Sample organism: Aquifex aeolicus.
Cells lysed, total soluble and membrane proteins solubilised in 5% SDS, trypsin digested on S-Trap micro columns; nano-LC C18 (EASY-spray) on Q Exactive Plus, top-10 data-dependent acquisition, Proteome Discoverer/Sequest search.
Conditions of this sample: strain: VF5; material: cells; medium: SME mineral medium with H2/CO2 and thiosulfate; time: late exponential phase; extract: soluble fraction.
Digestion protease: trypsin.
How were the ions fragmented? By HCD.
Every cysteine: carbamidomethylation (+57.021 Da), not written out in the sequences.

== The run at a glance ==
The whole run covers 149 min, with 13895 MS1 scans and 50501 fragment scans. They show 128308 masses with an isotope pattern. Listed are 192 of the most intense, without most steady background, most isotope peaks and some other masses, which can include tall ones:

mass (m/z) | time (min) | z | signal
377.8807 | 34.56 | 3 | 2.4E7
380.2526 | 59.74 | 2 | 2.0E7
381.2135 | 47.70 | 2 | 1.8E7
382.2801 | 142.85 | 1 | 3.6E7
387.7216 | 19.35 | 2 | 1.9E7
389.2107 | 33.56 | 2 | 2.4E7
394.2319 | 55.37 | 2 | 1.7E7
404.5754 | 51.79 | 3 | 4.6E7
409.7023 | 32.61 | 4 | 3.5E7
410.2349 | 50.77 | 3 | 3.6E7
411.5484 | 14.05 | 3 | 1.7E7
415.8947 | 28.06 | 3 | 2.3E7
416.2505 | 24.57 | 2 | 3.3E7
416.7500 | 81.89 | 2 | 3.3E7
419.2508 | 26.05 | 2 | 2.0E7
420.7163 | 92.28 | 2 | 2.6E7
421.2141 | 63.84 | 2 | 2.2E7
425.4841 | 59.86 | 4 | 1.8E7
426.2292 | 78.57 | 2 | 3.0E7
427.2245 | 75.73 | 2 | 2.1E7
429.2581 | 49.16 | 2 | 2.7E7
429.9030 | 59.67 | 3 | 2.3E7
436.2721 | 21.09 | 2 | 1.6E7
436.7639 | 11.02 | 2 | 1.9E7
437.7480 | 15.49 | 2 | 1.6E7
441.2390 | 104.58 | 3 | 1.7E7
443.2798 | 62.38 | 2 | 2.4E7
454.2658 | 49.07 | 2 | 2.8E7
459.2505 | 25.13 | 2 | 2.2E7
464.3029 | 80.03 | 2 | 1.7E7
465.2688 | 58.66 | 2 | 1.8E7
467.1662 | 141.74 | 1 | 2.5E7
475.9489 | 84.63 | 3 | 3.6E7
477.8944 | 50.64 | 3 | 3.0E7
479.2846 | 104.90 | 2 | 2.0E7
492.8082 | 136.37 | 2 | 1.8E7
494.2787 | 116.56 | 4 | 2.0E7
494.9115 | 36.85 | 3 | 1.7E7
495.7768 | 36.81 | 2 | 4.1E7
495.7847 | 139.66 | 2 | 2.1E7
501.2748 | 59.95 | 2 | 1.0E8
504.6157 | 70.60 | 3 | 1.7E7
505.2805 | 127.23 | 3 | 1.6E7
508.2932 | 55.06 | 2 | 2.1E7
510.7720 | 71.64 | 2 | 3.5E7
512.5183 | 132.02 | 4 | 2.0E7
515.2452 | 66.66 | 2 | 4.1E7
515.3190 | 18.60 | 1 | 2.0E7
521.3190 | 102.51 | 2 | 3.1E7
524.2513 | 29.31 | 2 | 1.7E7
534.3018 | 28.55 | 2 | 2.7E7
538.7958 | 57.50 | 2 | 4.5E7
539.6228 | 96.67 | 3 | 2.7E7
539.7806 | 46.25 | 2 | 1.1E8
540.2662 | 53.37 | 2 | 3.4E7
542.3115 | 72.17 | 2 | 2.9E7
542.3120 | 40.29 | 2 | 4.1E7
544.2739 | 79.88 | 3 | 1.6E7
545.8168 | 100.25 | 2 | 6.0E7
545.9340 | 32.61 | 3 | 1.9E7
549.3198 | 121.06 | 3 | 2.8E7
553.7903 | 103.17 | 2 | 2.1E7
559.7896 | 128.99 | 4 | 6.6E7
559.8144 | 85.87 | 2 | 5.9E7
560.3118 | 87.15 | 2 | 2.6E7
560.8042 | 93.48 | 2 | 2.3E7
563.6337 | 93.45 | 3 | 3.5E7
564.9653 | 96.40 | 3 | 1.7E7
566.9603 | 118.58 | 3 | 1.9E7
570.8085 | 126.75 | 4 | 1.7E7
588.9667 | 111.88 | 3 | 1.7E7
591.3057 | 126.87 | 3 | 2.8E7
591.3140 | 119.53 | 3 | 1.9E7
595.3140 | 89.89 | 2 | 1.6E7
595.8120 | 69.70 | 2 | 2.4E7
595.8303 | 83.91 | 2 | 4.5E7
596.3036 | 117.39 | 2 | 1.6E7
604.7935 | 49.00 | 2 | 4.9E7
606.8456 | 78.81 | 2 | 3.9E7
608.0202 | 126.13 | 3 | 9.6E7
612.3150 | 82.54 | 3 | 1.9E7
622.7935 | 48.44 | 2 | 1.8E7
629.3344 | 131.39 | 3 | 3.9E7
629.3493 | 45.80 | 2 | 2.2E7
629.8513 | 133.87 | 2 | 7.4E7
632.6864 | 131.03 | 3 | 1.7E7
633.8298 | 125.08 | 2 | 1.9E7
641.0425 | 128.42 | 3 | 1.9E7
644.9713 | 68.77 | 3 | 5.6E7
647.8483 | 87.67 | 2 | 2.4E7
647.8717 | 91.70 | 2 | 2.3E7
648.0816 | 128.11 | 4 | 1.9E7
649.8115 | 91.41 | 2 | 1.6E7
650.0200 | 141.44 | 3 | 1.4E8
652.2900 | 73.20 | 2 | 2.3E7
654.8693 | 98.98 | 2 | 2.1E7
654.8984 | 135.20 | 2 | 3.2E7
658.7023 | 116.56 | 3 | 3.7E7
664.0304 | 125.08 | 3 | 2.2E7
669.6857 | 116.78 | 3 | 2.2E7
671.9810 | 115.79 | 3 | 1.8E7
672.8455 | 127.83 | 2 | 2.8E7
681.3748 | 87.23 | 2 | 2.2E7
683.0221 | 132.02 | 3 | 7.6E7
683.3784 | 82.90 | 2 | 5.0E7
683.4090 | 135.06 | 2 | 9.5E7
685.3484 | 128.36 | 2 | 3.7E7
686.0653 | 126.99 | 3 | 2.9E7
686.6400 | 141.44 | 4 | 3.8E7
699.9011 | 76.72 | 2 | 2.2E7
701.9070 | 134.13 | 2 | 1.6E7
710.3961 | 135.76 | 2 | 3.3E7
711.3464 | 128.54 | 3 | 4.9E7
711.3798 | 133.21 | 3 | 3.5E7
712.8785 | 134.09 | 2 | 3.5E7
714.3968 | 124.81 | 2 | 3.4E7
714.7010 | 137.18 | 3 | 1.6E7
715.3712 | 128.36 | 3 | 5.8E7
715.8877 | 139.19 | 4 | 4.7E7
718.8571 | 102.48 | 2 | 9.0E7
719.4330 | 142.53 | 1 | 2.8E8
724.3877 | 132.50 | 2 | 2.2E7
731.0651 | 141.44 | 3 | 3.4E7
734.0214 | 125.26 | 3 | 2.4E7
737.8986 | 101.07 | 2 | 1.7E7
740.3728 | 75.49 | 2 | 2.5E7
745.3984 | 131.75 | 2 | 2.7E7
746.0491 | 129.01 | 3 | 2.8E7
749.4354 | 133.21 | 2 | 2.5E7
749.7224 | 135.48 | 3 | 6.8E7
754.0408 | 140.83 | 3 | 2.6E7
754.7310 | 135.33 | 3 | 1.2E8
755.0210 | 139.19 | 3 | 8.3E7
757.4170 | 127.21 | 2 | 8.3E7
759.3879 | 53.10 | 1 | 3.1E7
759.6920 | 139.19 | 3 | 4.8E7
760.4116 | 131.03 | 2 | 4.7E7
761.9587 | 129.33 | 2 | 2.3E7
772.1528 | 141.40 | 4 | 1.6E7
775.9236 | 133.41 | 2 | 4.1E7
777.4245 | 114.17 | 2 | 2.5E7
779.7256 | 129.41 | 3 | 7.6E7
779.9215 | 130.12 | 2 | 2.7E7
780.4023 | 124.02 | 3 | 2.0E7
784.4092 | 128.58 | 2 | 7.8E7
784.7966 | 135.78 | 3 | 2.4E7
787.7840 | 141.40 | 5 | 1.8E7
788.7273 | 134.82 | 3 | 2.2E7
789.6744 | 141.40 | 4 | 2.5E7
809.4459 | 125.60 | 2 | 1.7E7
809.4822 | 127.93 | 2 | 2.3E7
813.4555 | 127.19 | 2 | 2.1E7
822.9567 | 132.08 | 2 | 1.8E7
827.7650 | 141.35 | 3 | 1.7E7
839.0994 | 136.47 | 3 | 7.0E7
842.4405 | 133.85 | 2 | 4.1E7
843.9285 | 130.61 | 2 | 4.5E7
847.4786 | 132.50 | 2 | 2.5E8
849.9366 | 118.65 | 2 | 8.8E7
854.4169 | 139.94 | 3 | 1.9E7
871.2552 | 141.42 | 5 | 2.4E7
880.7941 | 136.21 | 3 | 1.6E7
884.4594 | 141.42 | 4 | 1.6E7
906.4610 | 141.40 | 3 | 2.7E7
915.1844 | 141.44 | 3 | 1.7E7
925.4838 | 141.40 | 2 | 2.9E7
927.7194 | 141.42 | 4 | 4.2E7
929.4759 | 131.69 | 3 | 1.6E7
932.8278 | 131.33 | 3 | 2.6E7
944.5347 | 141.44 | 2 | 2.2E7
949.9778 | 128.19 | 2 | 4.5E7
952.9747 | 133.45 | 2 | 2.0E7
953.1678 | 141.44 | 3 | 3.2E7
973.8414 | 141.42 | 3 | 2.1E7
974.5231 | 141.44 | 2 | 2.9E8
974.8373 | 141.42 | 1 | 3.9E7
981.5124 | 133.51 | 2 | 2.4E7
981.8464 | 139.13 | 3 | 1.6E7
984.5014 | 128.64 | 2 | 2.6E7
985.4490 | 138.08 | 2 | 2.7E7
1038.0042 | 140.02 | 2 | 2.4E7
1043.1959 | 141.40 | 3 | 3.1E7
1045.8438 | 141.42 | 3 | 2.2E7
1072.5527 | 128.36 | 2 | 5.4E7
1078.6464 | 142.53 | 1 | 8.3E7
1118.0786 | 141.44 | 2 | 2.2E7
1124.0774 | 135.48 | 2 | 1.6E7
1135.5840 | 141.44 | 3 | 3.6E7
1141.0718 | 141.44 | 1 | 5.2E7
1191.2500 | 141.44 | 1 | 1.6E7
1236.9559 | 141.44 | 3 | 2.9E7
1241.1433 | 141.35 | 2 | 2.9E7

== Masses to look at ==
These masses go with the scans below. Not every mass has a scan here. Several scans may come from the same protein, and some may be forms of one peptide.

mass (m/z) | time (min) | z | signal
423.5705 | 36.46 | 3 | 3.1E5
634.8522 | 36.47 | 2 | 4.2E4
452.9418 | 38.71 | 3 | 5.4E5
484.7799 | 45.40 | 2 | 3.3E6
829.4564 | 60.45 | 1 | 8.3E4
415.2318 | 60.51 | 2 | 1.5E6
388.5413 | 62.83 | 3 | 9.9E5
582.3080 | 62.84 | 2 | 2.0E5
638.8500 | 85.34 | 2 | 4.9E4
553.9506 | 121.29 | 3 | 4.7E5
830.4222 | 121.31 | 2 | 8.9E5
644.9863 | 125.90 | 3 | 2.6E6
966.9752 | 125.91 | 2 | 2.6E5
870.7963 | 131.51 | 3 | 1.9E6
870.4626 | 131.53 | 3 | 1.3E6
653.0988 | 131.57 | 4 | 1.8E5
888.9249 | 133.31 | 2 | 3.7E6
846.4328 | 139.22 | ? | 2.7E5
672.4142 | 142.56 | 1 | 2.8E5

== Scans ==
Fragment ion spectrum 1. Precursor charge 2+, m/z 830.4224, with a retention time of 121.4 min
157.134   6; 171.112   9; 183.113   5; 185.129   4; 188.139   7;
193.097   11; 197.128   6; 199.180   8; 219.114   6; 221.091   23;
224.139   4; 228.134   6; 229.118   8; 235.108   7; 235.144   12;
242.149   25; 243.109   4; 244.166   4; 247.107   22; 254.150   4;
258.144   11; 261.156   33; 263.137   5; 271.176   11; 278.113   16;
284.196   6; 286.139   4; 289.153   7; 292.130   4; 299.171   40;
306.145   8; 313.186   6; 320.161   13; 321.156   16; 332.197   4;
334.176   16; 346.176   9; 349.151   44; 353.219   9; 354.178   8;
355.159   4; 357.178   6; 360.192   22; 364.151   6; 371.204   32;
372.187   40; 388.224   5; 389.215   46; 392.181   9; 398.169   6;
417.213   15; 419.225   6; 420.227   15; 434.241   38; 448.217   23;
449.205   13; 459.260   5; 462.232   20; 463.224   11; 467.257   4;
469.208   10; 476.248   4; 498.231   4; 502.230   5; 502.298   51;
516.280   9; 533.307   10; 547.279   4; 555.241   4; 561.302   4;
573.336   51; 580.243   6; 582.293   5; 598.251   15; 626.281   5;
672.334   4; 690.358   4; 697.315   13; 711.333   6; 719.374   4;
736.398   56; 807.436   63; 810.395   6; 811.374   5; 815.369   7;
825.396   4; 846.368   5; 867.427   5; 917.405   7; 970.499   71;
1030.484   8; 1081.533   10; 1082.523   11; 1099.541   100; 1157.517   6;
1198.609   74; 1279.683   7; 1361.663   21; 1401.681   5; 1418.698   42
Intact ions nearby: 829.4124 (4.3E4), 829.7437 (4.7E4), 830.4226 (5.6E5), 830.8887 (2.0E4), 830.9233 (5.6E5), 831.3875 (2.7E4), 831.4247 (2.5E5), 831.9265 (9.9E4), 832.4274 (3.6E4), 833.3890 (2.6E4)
ID: GAIGYVEYAYAIQNK, probability 0.99
Source protein: Phosphate-binding protein (pstS, O67815)
Explained peaks:
ion	m/z
int. AI-28	157.13
int. IG	171.11
int. AI	185.13
int. GY-28	193.10
int. GY	221.09
b3-18	224.14
int. VE	229.12
int. YA	235.11
int. YV-28	235.14
b3	242.15
int. QN	243.11
y2	261.16
int. YV	263.14
a4	271.18
b4	299.17
int. AYA	306.15
int. AIQ	313.19
int. GYV	320.16
int. IGY	334.18
int. EYA	364.15
y3-18	371.20
y3-17	372.19
y3	389.22
int. YVE	392.18
int. YAY	398.17
a5	434.24
int. GYVE	449.21
b5	462.23
int. YAYA	469.21
int. YAIQ	476.25
y4	502.30
a6	533.31
int. YVEY	555.24
b6	561.30
y5	573.34
b7-18	672.33
y6-17	719.37
y6	736.40
y7	807.44
y8	970.50
y9-18	1081.53
y9-17	1082.52
y9	1099.54
y10	1198.61
y11	1361.66
y12	1418.70

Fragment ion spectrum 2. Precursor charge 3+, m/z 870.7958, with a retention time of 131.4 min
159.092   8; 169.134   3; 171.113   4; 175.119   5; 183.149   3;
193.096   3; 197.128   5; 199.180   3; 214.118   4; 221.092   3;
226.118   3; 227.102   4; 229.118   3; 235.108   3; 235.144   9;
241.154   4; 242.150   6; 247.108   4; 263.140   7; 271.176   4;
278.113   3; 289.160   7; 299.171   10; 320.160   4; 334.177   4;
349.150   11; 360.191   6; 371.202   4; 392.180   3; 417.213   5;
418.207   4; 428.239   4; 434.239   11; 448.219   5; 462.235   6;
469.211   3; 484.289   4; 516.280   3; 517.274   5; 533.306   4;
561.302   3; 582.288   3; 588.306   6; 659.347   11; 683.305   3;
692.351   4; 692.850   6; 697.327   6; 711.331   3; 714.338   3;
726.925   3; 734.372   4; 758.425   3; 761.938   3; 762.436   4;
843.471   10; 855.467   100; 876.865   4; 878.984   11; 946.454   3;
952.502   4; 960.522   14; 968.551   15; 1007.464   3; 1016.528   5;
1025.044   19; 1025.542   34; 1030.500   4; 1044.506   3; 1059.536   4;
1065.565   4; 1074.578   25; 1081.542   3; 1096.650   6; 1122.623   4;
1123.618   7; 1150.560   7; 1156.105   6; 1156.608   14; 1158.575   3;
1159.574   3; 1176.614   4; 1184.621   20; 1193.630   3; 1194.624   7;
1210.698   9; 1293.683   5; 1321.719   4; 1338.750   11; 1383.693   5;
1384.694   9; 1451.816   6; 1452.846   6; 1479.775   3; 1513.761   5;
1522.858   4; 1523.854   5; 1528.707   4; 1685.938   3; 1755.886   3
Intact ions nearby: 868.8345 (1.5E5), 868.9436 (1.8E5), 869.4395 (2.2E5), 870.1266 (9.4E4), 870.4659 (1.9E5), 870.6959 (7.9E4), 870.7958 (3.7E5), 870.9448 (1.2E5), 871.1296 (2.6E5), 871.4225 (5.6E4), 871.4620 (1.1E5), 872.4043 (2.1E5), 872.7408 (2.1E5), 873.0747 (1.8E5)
ID: GAIGYVEYAYAIQNKIPVAAVENR picked at isotope +1, probability 0.99
Source protein: Phosphate-binding protein (pstS, O67815)
Explained peaks:
ion	m/z
int. PV-28	169.13
int. IG	171.11
y1	175.12
int. GY-28	193.10
int. PV	197.13
int. GY	221.09
int. VE	229.12
int. YA	235.11
int. YV-28	235.14
b3	242.15
int. YV	263.14
a4	271.18
y2	289.16
b4	299.17
int. GYV	320.16
int. IGY	334.18
y7-17^2+	371.20
int. YVE	392.18
y3	418.21
y8^2+	428.24
a5	434.24
b5	462.24
int. YAYA	469.21
int. IQNK	484.29
y4	517.27
a6	533.31
b6	561.30
y5	588.31
y6	659.35
y7	758.43
y14^2+	761.94
y14^2+ isotope	762.44
y15^2+	843.47
y8	855.47
y16^2+	878.98
y17^2+	960.52
y9	968.55
y18-17^2+	1016.53
y18^2+	1025.04
y18^2+ isotope	1025.54
y19-18^2+	1065.57
y19^2+	1074.58
y10	1096.65
y20^2+	1156.11
y20^2+ isotope	1156.61
y21^2+	1184.62
y11	1210.70
y12-17	1321.72
y12	1338.75
y13	1451.82
y14	1522.86
y14 isotope	1523.85
y15	1685.94

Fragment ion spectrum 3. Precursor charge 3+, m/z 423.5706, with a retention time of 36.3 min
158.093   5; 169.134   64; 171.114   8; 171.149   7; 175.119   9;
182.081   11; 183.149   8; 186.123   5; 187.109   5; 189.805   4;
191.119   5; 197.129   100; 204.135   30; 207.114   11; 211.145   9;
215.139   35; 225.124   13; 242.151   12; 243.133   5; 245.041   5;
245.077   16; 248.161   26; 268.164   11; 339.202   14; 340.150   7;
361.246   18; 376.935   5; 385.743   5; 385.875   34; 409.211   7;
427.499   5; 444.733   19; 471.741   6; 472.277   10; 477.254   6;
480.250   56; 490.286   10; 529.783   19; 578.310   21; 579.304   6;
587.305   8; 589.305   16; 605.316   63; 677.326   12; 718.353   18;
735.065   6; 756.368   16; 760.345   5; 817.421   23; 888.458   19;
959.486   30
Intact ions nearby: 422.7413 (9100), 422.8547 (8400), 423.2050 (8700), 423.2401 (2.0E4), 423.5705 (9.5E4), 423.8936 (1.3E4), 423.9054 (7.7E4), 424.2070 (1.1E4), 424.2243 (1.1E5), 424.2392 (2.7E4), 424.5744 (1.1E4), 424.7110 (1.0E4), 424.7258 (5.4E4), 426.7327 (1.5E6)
ID: IPVAAVENRDGK, probability 0.99
Source protein: Phosphate-binding protein (pstS, O67815)
Explained peaks:
ion	m/z
a2	183.15
y2-18	186.12
y2-17	187.11
y2	204.14
b2	211.15
int. VAA	242.15
int. PVA	268.16
int. PVAA	339.20
y11^3+	385.88
y7^2+	409.21
y8^2+	444.73
y9-17^2+	471.74
y9^2+	480.25
y10^2+	529.78
y11^2+	578.31
y5	589.31
y6	718.35
y7	817.42
y8	888.46
y9	959.49

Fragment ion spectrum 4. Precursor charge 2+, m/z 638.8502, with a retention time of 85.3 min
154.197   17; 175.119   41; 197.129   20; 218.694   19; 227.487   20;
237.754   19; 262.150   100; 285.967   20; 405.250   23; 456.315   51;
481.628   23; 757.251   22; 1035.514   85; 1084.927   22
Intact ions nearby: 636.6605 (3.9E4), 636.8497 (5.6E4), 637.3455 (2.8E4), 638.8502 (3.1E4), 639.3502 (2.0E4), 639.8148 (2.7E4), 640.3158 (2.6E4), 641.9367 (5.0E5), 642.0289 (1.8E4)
ID: IKYWDDPVIK, probability 0.80
Source protein: Phosphate-binding protein (pstS, O67815), if the peptide is right
Explained peaks:
ion	m/z
b3	405.25
y4	456.32
y8	1035.51

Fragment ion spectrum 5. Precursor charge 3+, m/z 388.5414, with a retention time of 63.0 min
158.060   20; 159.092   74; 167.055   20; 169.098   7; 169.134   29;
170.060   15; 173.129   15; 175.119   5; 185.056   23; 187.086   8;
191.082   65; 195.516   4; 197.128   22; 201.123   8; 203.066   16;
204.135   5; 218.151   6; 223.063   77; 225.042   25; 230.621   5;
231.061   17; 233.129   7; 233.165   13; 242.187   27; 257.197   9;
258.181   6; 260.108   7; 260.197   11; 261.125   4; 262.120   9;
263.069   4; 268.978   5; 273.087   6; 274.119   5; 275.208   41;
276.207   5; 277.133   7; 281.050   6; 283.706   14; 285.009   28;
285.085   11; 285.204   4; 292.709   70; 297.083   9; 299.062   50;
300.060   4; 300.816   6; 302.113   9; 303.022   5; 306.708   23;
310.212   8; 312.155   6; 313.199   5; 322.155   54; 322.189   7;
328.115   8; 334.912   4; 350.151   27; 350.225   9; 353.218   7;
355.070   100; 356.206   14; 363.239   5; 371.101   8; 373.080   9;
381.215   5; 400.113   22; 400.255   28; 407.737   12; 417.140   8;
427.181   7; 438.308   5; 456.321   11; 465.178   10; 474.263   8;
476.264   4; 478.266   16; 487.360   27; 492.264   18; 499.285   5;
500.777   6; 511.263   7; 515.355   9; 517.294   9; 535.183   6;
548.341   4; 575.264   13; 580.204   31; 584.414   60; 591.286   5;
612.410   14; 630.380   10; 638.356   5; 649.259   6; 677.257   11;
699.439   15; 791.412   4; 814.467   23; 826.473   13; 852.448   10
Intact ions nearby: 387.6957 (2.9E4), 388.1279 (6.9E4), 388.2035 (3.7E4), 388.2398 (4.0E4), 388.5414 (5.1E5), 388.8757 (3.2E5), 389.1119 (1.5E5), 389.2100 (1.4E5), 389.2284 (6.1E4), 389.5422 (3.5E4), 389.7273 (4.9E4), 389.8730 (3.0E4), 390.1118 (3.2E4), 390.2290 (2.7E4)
ID: YWDDPVIKK, probability 0.99
Source protein: Phosphate-binding protein (pstS, O67815)
Explained peaks:
ion	m/z
imm. W	159.09
y2-18	257.20
y2-17	258.18
y2	275.21
y5^2+	292.71
int. PVI	310.21
int. DPV	312.16
a2	322.16
int. DDP	328.12
b2	350.15
y6^2+	350.23
y7^2+	407.74
int. WDD	417.14
int. DDPV	427.18
int. PVIK	438.31
b3	465.18
y4	487.36
y8-17^2+	492.26
y8^2+	500.78
b4	580.20
y5	584.41
a5	649.26
b5	677.26
y6	699.44
y7	814.47

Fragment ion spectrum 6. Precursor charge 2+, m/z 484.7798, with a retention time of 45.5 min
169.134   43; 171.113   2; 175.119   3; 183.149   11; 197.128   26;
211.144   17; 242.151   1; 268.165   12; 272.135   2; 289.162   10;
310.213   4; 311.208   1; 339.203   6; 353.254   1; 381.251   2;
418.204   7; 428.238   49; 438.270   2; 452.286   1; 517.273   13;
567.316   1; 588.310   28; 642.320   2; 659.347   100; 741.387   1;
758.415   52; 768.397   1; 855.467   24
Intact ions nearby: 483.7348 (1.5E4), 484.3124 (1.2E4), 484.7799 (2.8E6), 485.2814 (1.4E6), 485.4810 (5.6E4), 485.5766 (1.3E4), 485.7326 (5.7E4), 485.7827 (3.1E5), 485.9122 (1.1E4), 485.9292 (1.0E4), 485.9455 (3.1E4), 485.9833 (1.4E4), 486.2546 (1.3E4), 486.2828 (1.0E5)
Against scan 3, this peptide measures about 300.14 Da lighter. The peaks in common include that scan's b2. Moved by the same mass: scan 3's y5 to 289.16 (y2 here), y6 to 418.20 (y3 here), y7 to 517.27 (y4 here), y8 to 588.31 (y5 here), y9 to 659.35 (y6 here).
ID: IPVAAVENR, probability 0.99
Source protein: Phosphate-binding protein (pstS, O67815)
Explained peaks:
ion	m/z
int. PV-28	169.13
int. VA	171.11
y1	175.12
a2	183.15
int. PV	197.13
b2	211.14
int. VAA	242.15
int. PVA	268.17
y2-17	272.14
y2	289.16
b3	310.21
int. PVAA	339.20
a4	353.25
b4	381.25
y3	418.20
y8^2+	428.24
int. PVAAV	438.27
b5	452.29
y4	517.27
int. PVAAVE	567.32
y5	588.31
y6-17	642.32
y6	659.35
y7-17	741.39
y7	758.42
y8	855.47

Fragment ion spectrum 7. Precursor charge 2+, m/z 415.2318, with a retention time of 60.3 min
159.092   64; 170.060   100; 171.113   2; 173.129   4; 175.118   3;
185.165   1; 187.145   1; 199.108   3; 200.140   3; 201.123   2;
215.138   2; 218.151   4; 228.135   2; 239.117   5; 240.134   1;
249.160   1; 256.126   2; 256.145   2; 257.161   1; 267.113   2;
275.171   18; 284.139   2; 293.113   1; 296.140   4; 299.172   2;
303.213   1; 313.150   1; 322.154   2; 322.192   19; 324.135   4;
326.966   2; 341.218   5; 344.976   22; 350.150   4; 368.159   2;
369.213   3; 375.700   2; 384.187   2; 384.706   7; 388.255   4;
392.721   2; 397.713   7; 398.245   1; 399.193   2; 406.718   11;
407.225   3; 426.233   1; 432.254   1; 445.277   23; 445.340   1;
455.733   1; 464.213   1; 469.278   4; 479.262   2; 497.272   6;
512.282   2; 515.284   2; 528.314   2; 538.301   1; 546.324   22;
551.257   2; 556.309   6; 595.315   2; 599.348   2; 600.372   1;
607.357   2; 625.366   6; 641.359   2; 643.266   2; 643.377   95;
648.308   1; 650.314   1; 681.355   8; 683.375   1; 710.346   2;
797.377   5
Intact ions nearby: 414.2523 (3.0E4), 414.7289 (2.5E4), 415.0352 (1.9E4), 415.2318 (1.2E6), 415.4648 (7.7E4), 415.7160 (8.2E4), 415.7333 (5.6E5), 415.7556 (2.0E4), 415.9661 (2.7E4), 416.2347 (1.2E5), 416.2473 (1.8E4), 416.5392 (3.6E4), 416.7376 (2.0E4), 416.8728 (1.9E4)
ID: WPTGIGAK, probability 0.99
Source protein: Phosphate-binding protein (pstS, O67815)
Explained peaks:
ion	m/z
imm. W	159.09
int. GI	171.11
int. PT	199.11
y2-18	200.14
y2-17	201.12
y2	218.15
int. GIG	228.14
a2	256.15
y3-18	257.16
y3	275.17
b2	284.14
int. GIGA	299.17
y7^2+	322.19
int. PTGI	369.21
y4	388.26
prec-17^2+	406.72
int. PTGIG	426.23
y5	445.28
int. PTGIGA	497.27
y6-18	528.31
y6	546.32
y7-18	625.37
y7	643.38

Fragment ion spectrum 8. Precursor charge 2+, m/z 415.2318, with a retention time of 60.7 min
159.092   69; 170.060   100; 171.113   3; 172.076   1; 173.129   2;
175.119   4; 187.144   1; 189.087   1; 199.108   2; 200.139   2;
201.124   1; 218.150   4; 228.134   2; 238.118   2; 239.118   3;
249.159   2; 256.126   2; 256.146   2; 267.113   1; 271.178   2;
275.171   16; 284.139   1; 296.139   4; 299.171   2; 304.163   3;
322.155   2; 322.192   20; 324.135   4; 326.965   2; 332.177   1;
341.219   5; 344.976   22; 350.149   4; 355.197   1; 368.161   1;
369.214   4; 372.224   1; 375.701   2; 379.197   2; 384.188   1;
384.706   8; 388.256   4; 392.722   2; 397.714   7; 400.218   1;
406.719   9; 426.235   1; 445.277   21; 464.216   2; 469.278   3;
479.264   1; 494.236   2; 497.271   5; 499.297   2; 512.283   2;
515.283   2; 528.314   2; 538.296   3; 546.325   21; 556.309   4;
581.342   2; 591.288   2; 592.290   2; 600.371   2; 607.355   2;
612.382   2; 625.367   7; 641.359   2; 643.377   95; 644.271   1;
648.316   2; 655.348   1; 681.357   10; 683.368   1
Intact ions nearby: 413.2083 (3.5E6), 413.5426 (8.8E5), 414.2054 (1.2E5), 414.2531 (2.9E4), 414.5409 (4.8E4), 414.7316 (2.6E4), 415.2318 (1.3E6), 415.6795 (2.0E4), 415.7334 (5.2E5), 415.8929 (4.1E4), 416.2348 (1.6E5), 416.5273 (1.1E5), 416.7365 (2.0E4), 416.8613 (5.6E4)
The same precursor as scan 7 and at about the same time. Recurring here: scan 7's b2, y2, y3, y4, y5, y6, y7 and y7^2+.
ID: WPTGIGAK, probability 0.99
Source protein: Phosphate-binding protein (pstS, O67815)
Explained peaks:
ion	m/z
imm. W	159.09
int. GI	171.11
int. PT	199.11
y2-18	200.14
y2-17	201.12
y2	218.15
int. GIG	228.13
a2	256.15
y3	275.17
b2	284.14
int. GIGA	299.17
y7^2+	322.19
int. PTGI	369.21
y4	388.26
prec-17^2+	406.72
int. PTGIG	426.24
y5	445.28
int. PTGIGA	497.27
y6-18	528.31
y6	546.33
y7-18	625.37
y7	643.38

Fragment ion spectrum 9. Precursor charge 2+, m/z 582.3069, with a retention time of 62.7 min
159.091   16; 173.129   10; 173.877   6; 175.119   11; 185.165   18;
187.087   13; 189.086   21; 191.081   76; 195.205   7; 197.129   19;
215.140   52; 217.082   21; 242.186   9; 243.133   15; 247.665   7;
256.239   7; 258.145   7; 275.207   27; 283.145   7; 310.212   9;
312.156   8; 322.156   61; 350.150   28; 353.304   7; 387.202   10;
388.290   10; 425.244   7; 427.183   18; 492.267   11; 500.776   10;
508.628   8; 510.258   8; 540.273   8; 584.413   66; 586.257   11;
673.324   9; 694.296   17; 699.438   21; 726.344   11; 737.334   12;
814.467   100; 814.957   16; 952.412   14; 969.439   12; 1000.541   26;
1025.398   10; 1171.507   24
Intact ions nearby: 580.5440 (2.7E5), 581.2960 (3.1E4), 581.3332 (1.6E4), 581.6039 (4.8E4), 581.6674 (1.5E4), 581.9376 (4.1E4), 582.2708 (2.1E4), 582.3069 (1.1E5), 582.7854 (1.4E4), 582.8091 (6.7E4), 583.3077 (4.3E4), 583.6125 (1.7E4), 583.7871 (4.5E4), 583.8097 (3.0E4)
The same neutral mass as scan 5, at another charge and at about the same time. Recurring here: scan 5's b2, y2, y5, y6, y7 and y8^2+.
ID: YWDDPVIKK, probability 0.99
Source protein: Phosphate-binding protein (pstS, O67815)
Explained peaks:
ion	m/z
imm. W	159.09
int. PV	197.13
int. IK	242.19
y2	275.21
int. PVI	310.21
int. DPV	312.16
a2	322.16
b2	350.15
y3	388.29
int. DDPV	427.18
y8-17^2+	492.27
y8^2+	500.78
y5	584.41
y6	699.44
y7	814.47
y8	1000.54

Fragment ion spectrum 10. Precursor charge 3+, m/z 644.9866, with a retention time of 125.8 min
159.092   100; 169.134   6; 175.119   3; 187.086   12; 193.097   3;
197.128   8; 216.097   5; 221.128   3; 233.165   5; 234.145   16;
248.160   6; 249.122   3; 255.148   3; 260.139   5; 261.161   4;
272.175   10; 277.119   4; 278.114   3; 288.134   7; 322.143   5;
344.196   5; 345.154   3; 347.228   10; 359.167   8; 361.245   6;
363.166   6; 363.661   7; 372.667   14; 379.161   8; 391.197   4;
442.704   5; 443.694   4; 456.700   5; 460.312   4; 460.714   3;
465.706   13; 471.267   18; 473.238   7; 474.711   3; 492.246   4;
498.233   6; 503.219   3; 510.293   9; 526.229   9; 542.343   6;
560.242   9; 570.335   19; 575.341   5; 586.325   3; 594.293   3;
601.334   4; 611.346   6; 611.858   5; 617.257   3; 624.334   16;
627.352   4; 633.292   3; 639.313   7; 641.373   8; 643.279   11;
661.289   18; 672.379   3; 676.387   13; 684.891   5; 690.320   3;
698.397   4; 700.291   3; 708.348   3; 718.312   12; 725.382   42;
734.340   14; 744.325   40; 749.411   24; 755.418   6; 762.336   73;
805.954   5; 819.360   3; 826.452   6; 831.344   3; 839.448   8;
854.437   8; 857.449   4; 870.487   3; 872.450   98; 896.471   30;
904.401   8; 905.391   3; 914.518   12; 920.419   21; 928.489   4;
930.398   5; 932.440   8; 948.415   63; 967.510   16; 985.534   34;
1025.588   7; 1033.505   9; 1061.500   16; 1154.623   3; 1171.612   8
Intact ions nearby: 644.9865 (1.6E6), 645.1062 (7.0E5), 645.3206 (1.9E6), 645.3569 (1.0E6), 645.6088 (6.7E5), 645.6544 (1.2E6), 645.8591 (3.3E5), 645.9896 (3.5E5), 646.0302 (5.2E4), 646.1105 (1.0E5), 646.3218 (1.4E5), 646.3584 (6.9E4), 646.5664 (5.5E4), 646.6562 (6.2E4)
ID: RSDGSGTTWIFTNYLSK, probability 0.99
Source protein: Phosphate-binding protein (pstS, O67815)
Explained peaks:
ion	m/z
imm. W	159.09
int. TN	216.10
int. FT-28	221.13
int. IF-28	233.17
y2	234.15
int. FT	249.12
int. TW-28	260.14
int. IF	261.16
int. NY	278.11
int. TW	288.13
b7-18^2+	322.14
int. FTN-18	345.15
y3	347.23
b3	359.17
int. FTN	363.17
b8-18^2+	372.67
int. TNY	379.16
int. NYL	391.20
b9-18^2+	465.71
b9^2+	474.71
int. TNYL	492.25
b5	503.22
y4	510.29
int. FTNY	526.23
b6	560.24
y5	624.33
a7	633.29
prec-17^3+	639.31
b7-18	643.28
b7	661.29
y6	725.38
a8	734.34
b8-18	744.33
b8	762.34
y7-18	854.44
y7	872.45
a9	920.42
b9-18	930.40
b9	948.42
y8	985.53
a10	1033.51
b10	1061.50
y9	1171.61
Probable co-eluting peptide: RGTGVVAGGAAKPVFELAGYTDVLTK, charge 4, m/z 645.11; its peaks: y2 248.16, y3 361.25, y4 460.31, b5 471.27, b6 570.34, y5 575.34, b7 641.37, y6 676.39, b8 698.40, b9 755.42, b10 826.45, y7 839.45, y8 896.47, y9 967.51, b12 1025.59

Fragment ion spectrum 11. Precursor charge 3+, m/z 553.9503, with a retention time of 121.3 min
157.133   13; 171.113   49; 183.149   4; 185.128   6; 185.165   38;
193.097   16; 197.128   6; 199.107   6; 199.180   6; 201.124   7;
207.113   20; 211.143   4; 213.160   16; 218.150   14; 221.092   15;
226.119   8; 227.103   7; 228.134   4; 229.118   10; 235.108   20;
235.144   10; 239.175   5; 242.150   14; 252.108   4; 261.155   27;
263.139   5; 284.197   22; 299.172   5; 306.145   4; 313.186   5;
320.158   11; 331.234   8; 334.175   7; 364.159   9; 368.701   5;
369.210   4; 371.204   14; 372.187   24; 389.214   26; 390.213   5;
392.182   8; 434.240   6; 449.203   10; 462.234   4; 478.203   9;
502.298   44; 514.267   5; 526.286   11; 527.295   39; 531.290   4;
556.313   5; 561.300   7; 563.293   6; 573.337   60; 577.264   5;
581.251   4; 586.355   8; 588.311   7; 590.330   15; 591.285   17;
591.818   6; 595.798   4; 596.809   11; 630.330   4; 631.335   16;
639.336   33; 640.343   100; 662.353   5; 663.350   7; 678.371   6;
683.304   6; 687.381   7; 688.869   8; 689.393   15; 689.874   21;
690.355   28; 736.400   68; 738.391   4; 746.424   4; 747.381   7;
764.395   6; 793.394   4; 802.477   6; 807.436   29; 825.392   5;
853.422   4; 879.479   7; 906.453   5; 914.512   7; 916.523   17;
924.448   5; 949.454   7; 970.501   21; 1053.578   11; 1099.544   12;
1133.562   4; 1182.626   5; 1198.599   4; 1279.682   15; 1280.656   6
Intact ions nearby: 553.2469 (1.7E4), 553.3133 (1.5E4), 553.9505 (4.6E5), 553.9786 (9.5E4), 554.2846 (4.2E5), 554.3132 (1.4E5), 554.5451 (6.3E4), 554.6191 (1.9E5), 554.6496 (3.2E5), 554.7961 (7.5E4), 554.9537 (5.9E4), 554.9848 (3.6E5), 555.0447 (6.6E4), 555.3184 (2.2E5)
The same neutral mass as scan 1, in a different charge state and at about the same time. Shared peaks include that scan's y3, y4, y5, y6, y7, y8, y9 and y10.
ID: GAIGYVEYAYAIQNK, probability 0.99
Source protein: Phosphate-binding protein (pstS, O67815)
Explained peaks:
ion	m/z
b3	242.15
y2	261.16
b4	299.17
int. AYA	306.15
int. AIQ	313.19
int. GYV	320.16
int. IGY	334.18
y6^2+	368.70
y3-18	371.20
y3-17	372.19
y3	389.21
int. YVE	392.18
a5	434.24
int. GYVE	449.20
b5	462.23
y4	502.30
y5-17	556.31
b6	561.30
y5	573.34
a7	662.35
b7	690.36
y6	736.40
y14-17^2+	793.39
y7	807.44
b9	924.45
y8	970.50
y9	1099.54
y10	1198.60

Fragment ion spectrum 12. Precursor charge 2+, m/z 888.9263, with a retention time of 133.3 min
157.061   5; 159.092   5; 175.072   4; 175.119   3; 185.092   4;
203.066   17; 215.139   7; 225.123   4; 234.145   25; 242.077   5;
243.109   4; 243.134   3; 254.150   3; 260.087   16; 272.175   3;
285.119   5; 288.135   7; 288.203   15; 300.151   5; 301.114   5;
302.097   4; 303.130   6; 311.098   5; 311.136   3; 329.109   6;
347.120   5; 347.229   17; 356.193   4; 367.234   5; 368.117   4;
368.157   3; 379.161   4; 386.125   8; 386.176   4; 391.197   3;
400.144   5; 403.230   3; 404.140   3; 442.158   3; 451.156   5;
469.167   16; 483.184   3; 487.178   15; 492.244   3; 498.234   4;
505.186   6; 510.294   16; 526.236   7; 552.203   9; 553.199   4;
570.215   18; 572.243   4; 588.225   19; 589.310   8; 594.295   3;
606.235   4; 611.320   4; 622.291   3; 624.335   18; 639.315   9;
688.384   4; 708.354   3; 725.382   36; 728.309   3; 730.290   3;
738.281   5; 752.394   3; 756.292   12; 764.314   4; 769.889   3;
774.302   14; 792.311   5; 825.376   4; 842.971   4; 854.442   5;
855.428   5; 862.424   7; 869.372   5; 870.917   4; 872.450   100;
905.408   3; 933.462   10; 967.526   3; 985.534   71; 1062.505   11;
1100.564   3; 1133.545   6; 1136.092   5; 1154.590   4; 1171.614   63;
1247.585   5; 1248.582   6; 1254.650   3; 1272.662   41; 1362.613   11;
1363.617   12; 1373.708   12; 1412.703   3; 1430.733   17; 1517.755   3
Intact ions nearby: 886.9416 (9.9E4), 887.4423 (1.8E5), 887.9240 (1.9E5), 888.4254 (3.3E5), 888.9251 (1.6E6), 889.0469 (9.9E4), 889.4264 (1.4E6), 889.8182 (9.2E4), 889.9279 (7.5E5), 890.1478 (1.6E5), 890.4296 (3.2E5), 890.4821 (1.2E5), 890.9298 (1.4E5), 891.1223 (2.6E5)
Compared with scan 10, the neutral mass is about 156.10 Da lighter. The peaks in common include that scan's y2, y3, y4, y5, y6, y7, y8 and y9. Shifted by that mass: that scan's b3 to 203.07 (b2 here), b5 to 347.12 (b4 here), b6 to 404.14 (b5 here), b7 to 505.19 (b6 here), b8 to 606.24 (b7 here).
ID: SDGSGTTWIFTNYLSK, probability 0.99
Source protein: Phosphate-binding protein (pstS, O67815)
Explained peaks:
ion	m/z
imm. W	159.09
a2	175.07
b2	203.07
y2	234.15
b3-18	242.08
b3	260.09
int. TW	288.14
int. GSGT	303.13
b4-18	329.11
b4	347.12
y3	347.23
int. TNY	379.16
int. NYL	391.20
b5	404.14
b6-18	487.18
int. TNYL	492.24
b6	505.19
y4	510.29
b7-18	588.23
b7	606.24
y5	624.34
y6-17	708.35
y6	725.38
b8-18	774.30
b8	792.31
y7-18	854.44
y7-17	855.43
y7	872.45
b9	905.41
y8-18	967.53
y8	985.53
y9-17	1154.59
y9	1171.61
y10-18	1254.65
y10	1272.66
y11	1373.71
y12	1430.73
y13	1517.76

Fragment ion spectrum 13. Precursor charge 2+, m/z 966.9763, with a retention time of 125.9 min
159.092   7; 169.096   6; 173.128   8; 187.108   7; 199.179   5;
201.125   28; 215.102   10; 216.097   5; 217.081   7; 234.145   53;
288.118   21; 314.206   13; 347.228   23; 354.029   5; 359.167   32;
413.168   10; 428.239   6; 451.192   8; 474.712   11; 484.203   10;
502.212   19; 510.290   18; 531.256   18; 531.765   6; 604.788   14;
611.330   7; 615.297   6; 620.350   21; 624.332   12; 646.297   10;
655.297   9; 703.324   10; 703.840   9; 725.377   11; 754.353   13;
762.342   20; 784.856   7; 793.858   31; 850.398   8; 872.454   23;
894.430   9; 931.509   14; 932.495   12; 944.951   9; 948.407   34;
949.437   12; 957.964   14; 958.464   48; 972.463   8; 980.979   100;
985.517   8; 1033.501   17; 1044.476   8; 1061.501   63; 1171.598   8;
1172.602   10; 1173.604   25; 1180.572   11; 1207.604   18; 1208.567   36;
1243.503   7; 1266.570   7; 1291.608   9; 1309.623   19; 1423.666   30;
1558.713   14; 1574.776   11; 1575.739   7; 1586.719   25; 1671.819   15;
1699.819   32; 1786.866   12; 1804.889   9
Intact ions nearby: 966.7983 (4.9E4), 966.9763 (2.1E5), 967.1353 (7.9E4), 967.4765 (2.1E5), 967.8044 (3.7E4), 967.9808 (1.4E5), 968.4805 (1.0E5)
The same neutral mass as scan 10, at another charge and at about the same time. Shared peaks include scan 10's y2, y3, y4, y5, y6, y7, y8 and y9.
ID: RSDGSGTTWIFTNYLSK, probability 0.99
Source protein: Phosphate-binding protein (pstS, O67815)
Explained peaks:
ion	m/z
imm. W	159.09
int. LS-28	173.13
int. LS	201.13
int. TN	216.10
y2	234.15
y3	347.23
b3	359.17
b9^2+	474.71
y4	510.29
b10^2+	531.26
b11^2+	604.79
y5	624.33
b12-18^2+	646.30
b13-18^2+	703.32
y6	725.38
b8	762.34
b14-18^2+	784.86
b14^2+	793.86
b15^2+	850.40
y7	872.45
b9	948.41
prec-18^2+	957.96
prec-17^2+	958.46
y8	985.52
a10	1033.50
b10-17	1044.48
b10	1061.50
y9	1171.60
y9 isotope	1172.60
a11	1180.57
b11	1208.57
b12-18	1291.61
b12	1309.62
b13	1423.67
y14	1574.78
b14	1586.72
y15-18	1671.82
b15	1699.82
b16	1786.87

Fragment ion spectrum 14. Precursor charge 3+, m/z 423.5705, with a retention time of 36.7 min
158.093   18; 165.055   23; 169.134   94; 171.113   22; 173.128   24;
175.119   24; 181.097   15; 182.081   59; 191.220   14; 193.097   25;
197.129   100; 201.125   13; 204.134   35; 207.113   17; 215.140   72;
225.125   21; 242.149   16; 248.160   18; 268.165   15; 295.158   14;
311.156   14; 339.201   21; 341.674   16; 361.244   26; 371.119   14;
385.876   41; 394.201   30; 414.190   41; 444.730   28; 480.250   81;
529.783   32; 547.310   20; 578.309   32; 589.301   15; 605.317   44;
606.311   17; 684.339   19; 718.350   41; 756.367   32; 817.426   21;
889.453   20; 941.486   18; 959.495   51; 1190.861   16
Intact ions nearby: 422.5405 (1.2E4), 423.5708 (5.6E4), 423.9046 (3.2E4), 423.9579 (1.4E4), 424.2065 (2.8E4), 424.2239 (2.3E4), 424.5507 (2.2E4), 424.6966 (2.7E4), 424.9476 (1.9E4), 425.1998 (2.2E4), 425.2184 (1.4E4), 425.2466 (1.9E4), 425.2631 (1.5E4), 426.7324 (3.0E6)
The same precursor as scan 3 and at about the same time. Recurring here: that scan's y6, y7, y8^2+, y9, y9^2+, y10^2+, y11^2+ and y11^3+.
ID: IPVAAVENRDGK, probability 0.99
Source protein: Phosphate-binding protein (pstS, O67815)
Explained peaks:
ion	m/z
y2	204.13
int. VAA	242.15
int. PVA	268.17
y5^2+	295.16
int. PVAA	339.20
y11^3+	385.88
y8^2+	444.73
y9^2+	480.25
y10^2+	529.78
y11^2+	578.31
y5	589.30
y6	718.35
y7	817.43
y9-18	941.49
y9	959.50

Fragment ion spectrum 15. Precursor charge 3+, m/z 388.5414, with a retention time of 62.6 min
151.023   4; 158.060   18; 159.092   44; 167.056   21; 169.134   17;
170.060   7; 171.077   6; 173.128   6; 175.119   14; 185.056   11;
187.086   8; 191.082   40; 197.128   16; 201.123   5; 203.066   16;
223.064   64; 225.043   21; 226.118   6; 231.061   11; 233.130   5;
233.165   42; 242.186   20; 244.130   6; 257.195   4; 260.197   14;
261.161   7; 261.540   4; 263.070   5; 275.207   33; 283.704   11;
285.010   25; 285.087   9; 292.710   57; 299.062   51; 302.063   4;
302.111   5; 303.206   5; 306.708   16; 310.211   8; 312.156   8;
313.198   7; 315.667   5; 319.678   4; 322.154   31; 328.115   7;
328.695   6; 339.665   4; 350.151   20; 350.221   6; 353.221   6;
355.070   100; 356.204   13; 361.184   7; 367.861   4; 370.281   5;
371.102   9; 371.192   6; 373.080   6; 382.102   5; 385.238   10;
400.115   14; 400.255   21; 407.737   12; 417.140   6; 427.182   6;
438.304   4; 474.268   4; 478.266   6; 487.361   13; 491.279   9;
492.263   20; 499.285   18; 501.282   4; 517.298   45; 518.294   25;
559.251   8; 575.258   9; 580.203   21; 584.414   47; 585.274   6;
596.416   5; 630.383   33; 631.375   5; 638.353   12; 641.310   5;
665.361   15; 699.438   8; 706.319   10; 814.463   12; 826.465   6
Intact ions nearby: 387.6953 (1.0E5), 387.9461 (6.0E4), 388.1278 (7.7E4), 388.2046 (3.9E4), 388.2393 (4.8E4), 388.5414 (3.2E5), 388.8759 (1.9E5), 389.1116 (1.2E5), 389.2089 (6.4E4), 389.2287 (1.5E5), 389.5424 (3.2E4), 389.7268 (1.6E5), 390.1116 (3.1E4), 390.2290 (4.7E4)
Same precursor as scan 5 and at about the same time. The peaks in common include that scan's y2, y4, y5, y5^2+, y6, y6^2+, y7 and y7^2+.
ID: YWDDPVIKK, probability 0.99
Source protein: Phosphate-binding protein (pstS, O67815)
Explained peaks:
ion	m/z
imm. W	159.09
y2-18	257.20
y2	275.21
y5^2+	292.71
int. PVI	310.21
int. DPV	312.16
a2	322.15
int. DDP	328.12
b2	350.15
y6^2+	350.22
y3-18	370.28
y7^2+	407.74
int. WDD	417.14
int. DDPV	427.18
int. PVIK	438.30
y4	487.36
y8-17^2+	492.26
b4	580.20
y5	584.41
y6	699.44
y7	814.46

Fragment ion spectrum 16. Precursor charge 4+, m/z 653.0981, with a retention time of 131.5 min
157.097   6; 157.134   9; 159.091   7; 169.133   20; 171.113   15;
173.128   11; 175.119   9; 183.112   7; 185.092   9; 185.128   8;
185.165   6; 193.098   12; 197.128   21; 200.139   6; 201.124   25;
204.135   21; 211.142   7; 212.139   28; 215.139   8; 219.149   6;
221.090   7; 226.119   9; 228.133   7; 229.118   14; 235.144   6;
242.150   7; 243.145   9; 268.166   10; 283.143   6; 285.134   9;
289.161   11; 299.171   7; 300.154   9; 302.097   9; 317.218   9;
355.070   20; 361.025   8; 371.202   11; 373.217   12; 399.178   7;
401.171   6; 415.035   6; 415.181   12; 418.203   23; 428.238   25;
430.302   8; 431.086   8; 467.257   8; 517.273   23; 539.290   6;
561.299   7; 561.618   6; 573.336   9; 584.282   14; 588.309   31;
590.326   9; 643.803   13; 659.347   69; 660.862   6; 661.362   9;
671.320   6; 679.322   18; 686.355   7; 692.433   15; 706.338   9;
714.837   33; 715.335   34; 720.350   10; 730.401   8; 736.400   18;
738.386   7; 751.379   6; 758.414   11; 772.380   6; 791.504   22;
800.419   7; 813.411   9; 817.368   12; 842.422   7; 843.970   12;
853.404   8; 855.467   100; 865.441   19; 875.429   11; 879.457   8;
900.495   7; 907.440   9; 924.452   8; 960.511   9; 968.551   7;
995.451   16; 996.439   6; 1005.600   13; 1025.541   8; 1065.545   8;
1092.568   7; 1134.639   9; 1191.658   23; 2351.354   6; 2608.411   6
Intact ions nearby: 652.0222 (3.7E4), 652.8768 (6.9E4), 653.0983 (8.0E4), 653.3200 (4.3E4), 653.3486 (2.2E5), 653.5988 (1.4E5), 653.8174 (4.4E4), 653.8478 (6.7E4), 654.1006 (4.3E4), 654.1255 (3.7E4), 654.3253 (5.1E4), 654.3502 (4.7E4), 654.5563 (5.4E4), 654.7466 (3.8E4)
Relative to scan 1, this peptide measures about 949.53 Da heavier. Recurring here: scan 1's b3, b4 and b6.
ID: GAIGYVEYAYAIQNKIPVAAVENR, probability 0.98
Source protein: Phosphate-binding protein (pstS, O67815)
Explained peaks:
ion	m/z
y1	175.12
b3	242.15
int. PVA	268.17
y2	289.16
b4	299.17
int. AVE	300.15
y7-17^2+	371.20
y3	418.20
y8^2+	428.24
y4	517.27
b6	561.30
y5	588.31
y6	659.35
y12-17^2+	661.36
y7	758.41
b8	853.40
y8	855.47
b9	924.45
y17^2+	960.51
y9	968.55

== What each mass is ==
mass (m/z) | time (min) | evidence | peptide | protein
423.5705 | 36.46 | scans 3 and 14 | IPVAAVENRDGK | pstS
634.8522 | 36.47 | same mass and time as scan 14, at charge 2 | IPVAAVENRDGK | pstS
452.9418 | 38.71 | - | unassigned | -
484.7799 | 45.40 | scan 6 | IPVAAVENR | pstS
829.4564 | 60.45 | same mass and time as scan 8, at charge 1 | WPTGIGAK | pstS
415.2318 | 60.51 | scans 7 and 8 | WPTGIGAK | pstS
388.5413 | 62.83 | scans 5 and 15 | YWDDPVIKK | pstS
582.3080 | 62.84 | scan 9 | YWDDPVIKK | pstS
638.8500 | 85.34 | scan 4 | IKYWDDPVIK (uncertain) | pstS, if the peptide is right
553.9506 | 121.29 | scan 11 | GAIGYVEYAYAIQNK | pstS
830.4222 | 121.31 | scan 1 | GAIGYVEYAYAIQNK | pstS
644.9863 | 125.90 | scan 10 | RSDGSGTTWIFTNYLSK | pstS
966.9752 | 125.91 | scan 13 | RSDGSGTTWIFTNYLSK | pstS
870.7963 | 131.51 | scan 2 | GAIGYVEYAYAIQNKIPVAAVENR picked at isotope +1 | pstS
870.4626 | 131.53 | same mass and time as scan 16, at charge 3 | GAIGYVEYAYAIQNKIPVAAVENR | pstS
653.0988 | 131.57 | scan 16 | GAIGYVEYAYAIQNKIPVAAVENR | pstS
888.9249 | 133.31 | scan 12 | SDGSGTTWIFTNYLSK | pstS
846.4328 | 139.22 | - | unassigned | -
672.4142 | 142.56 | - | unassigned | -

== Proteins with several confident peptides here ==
- Scans 1, 2, 3, 5, 6, 7, 8, 9, 10, 11, 12, 13, 14, 15 and 16: 8 peptides of Phosphate-binding protein (pstS, O67815). These scans cover residues 131-139, 156-172, 189-196 and 210-236 of its 337 residues. Scan 4 may belong here too.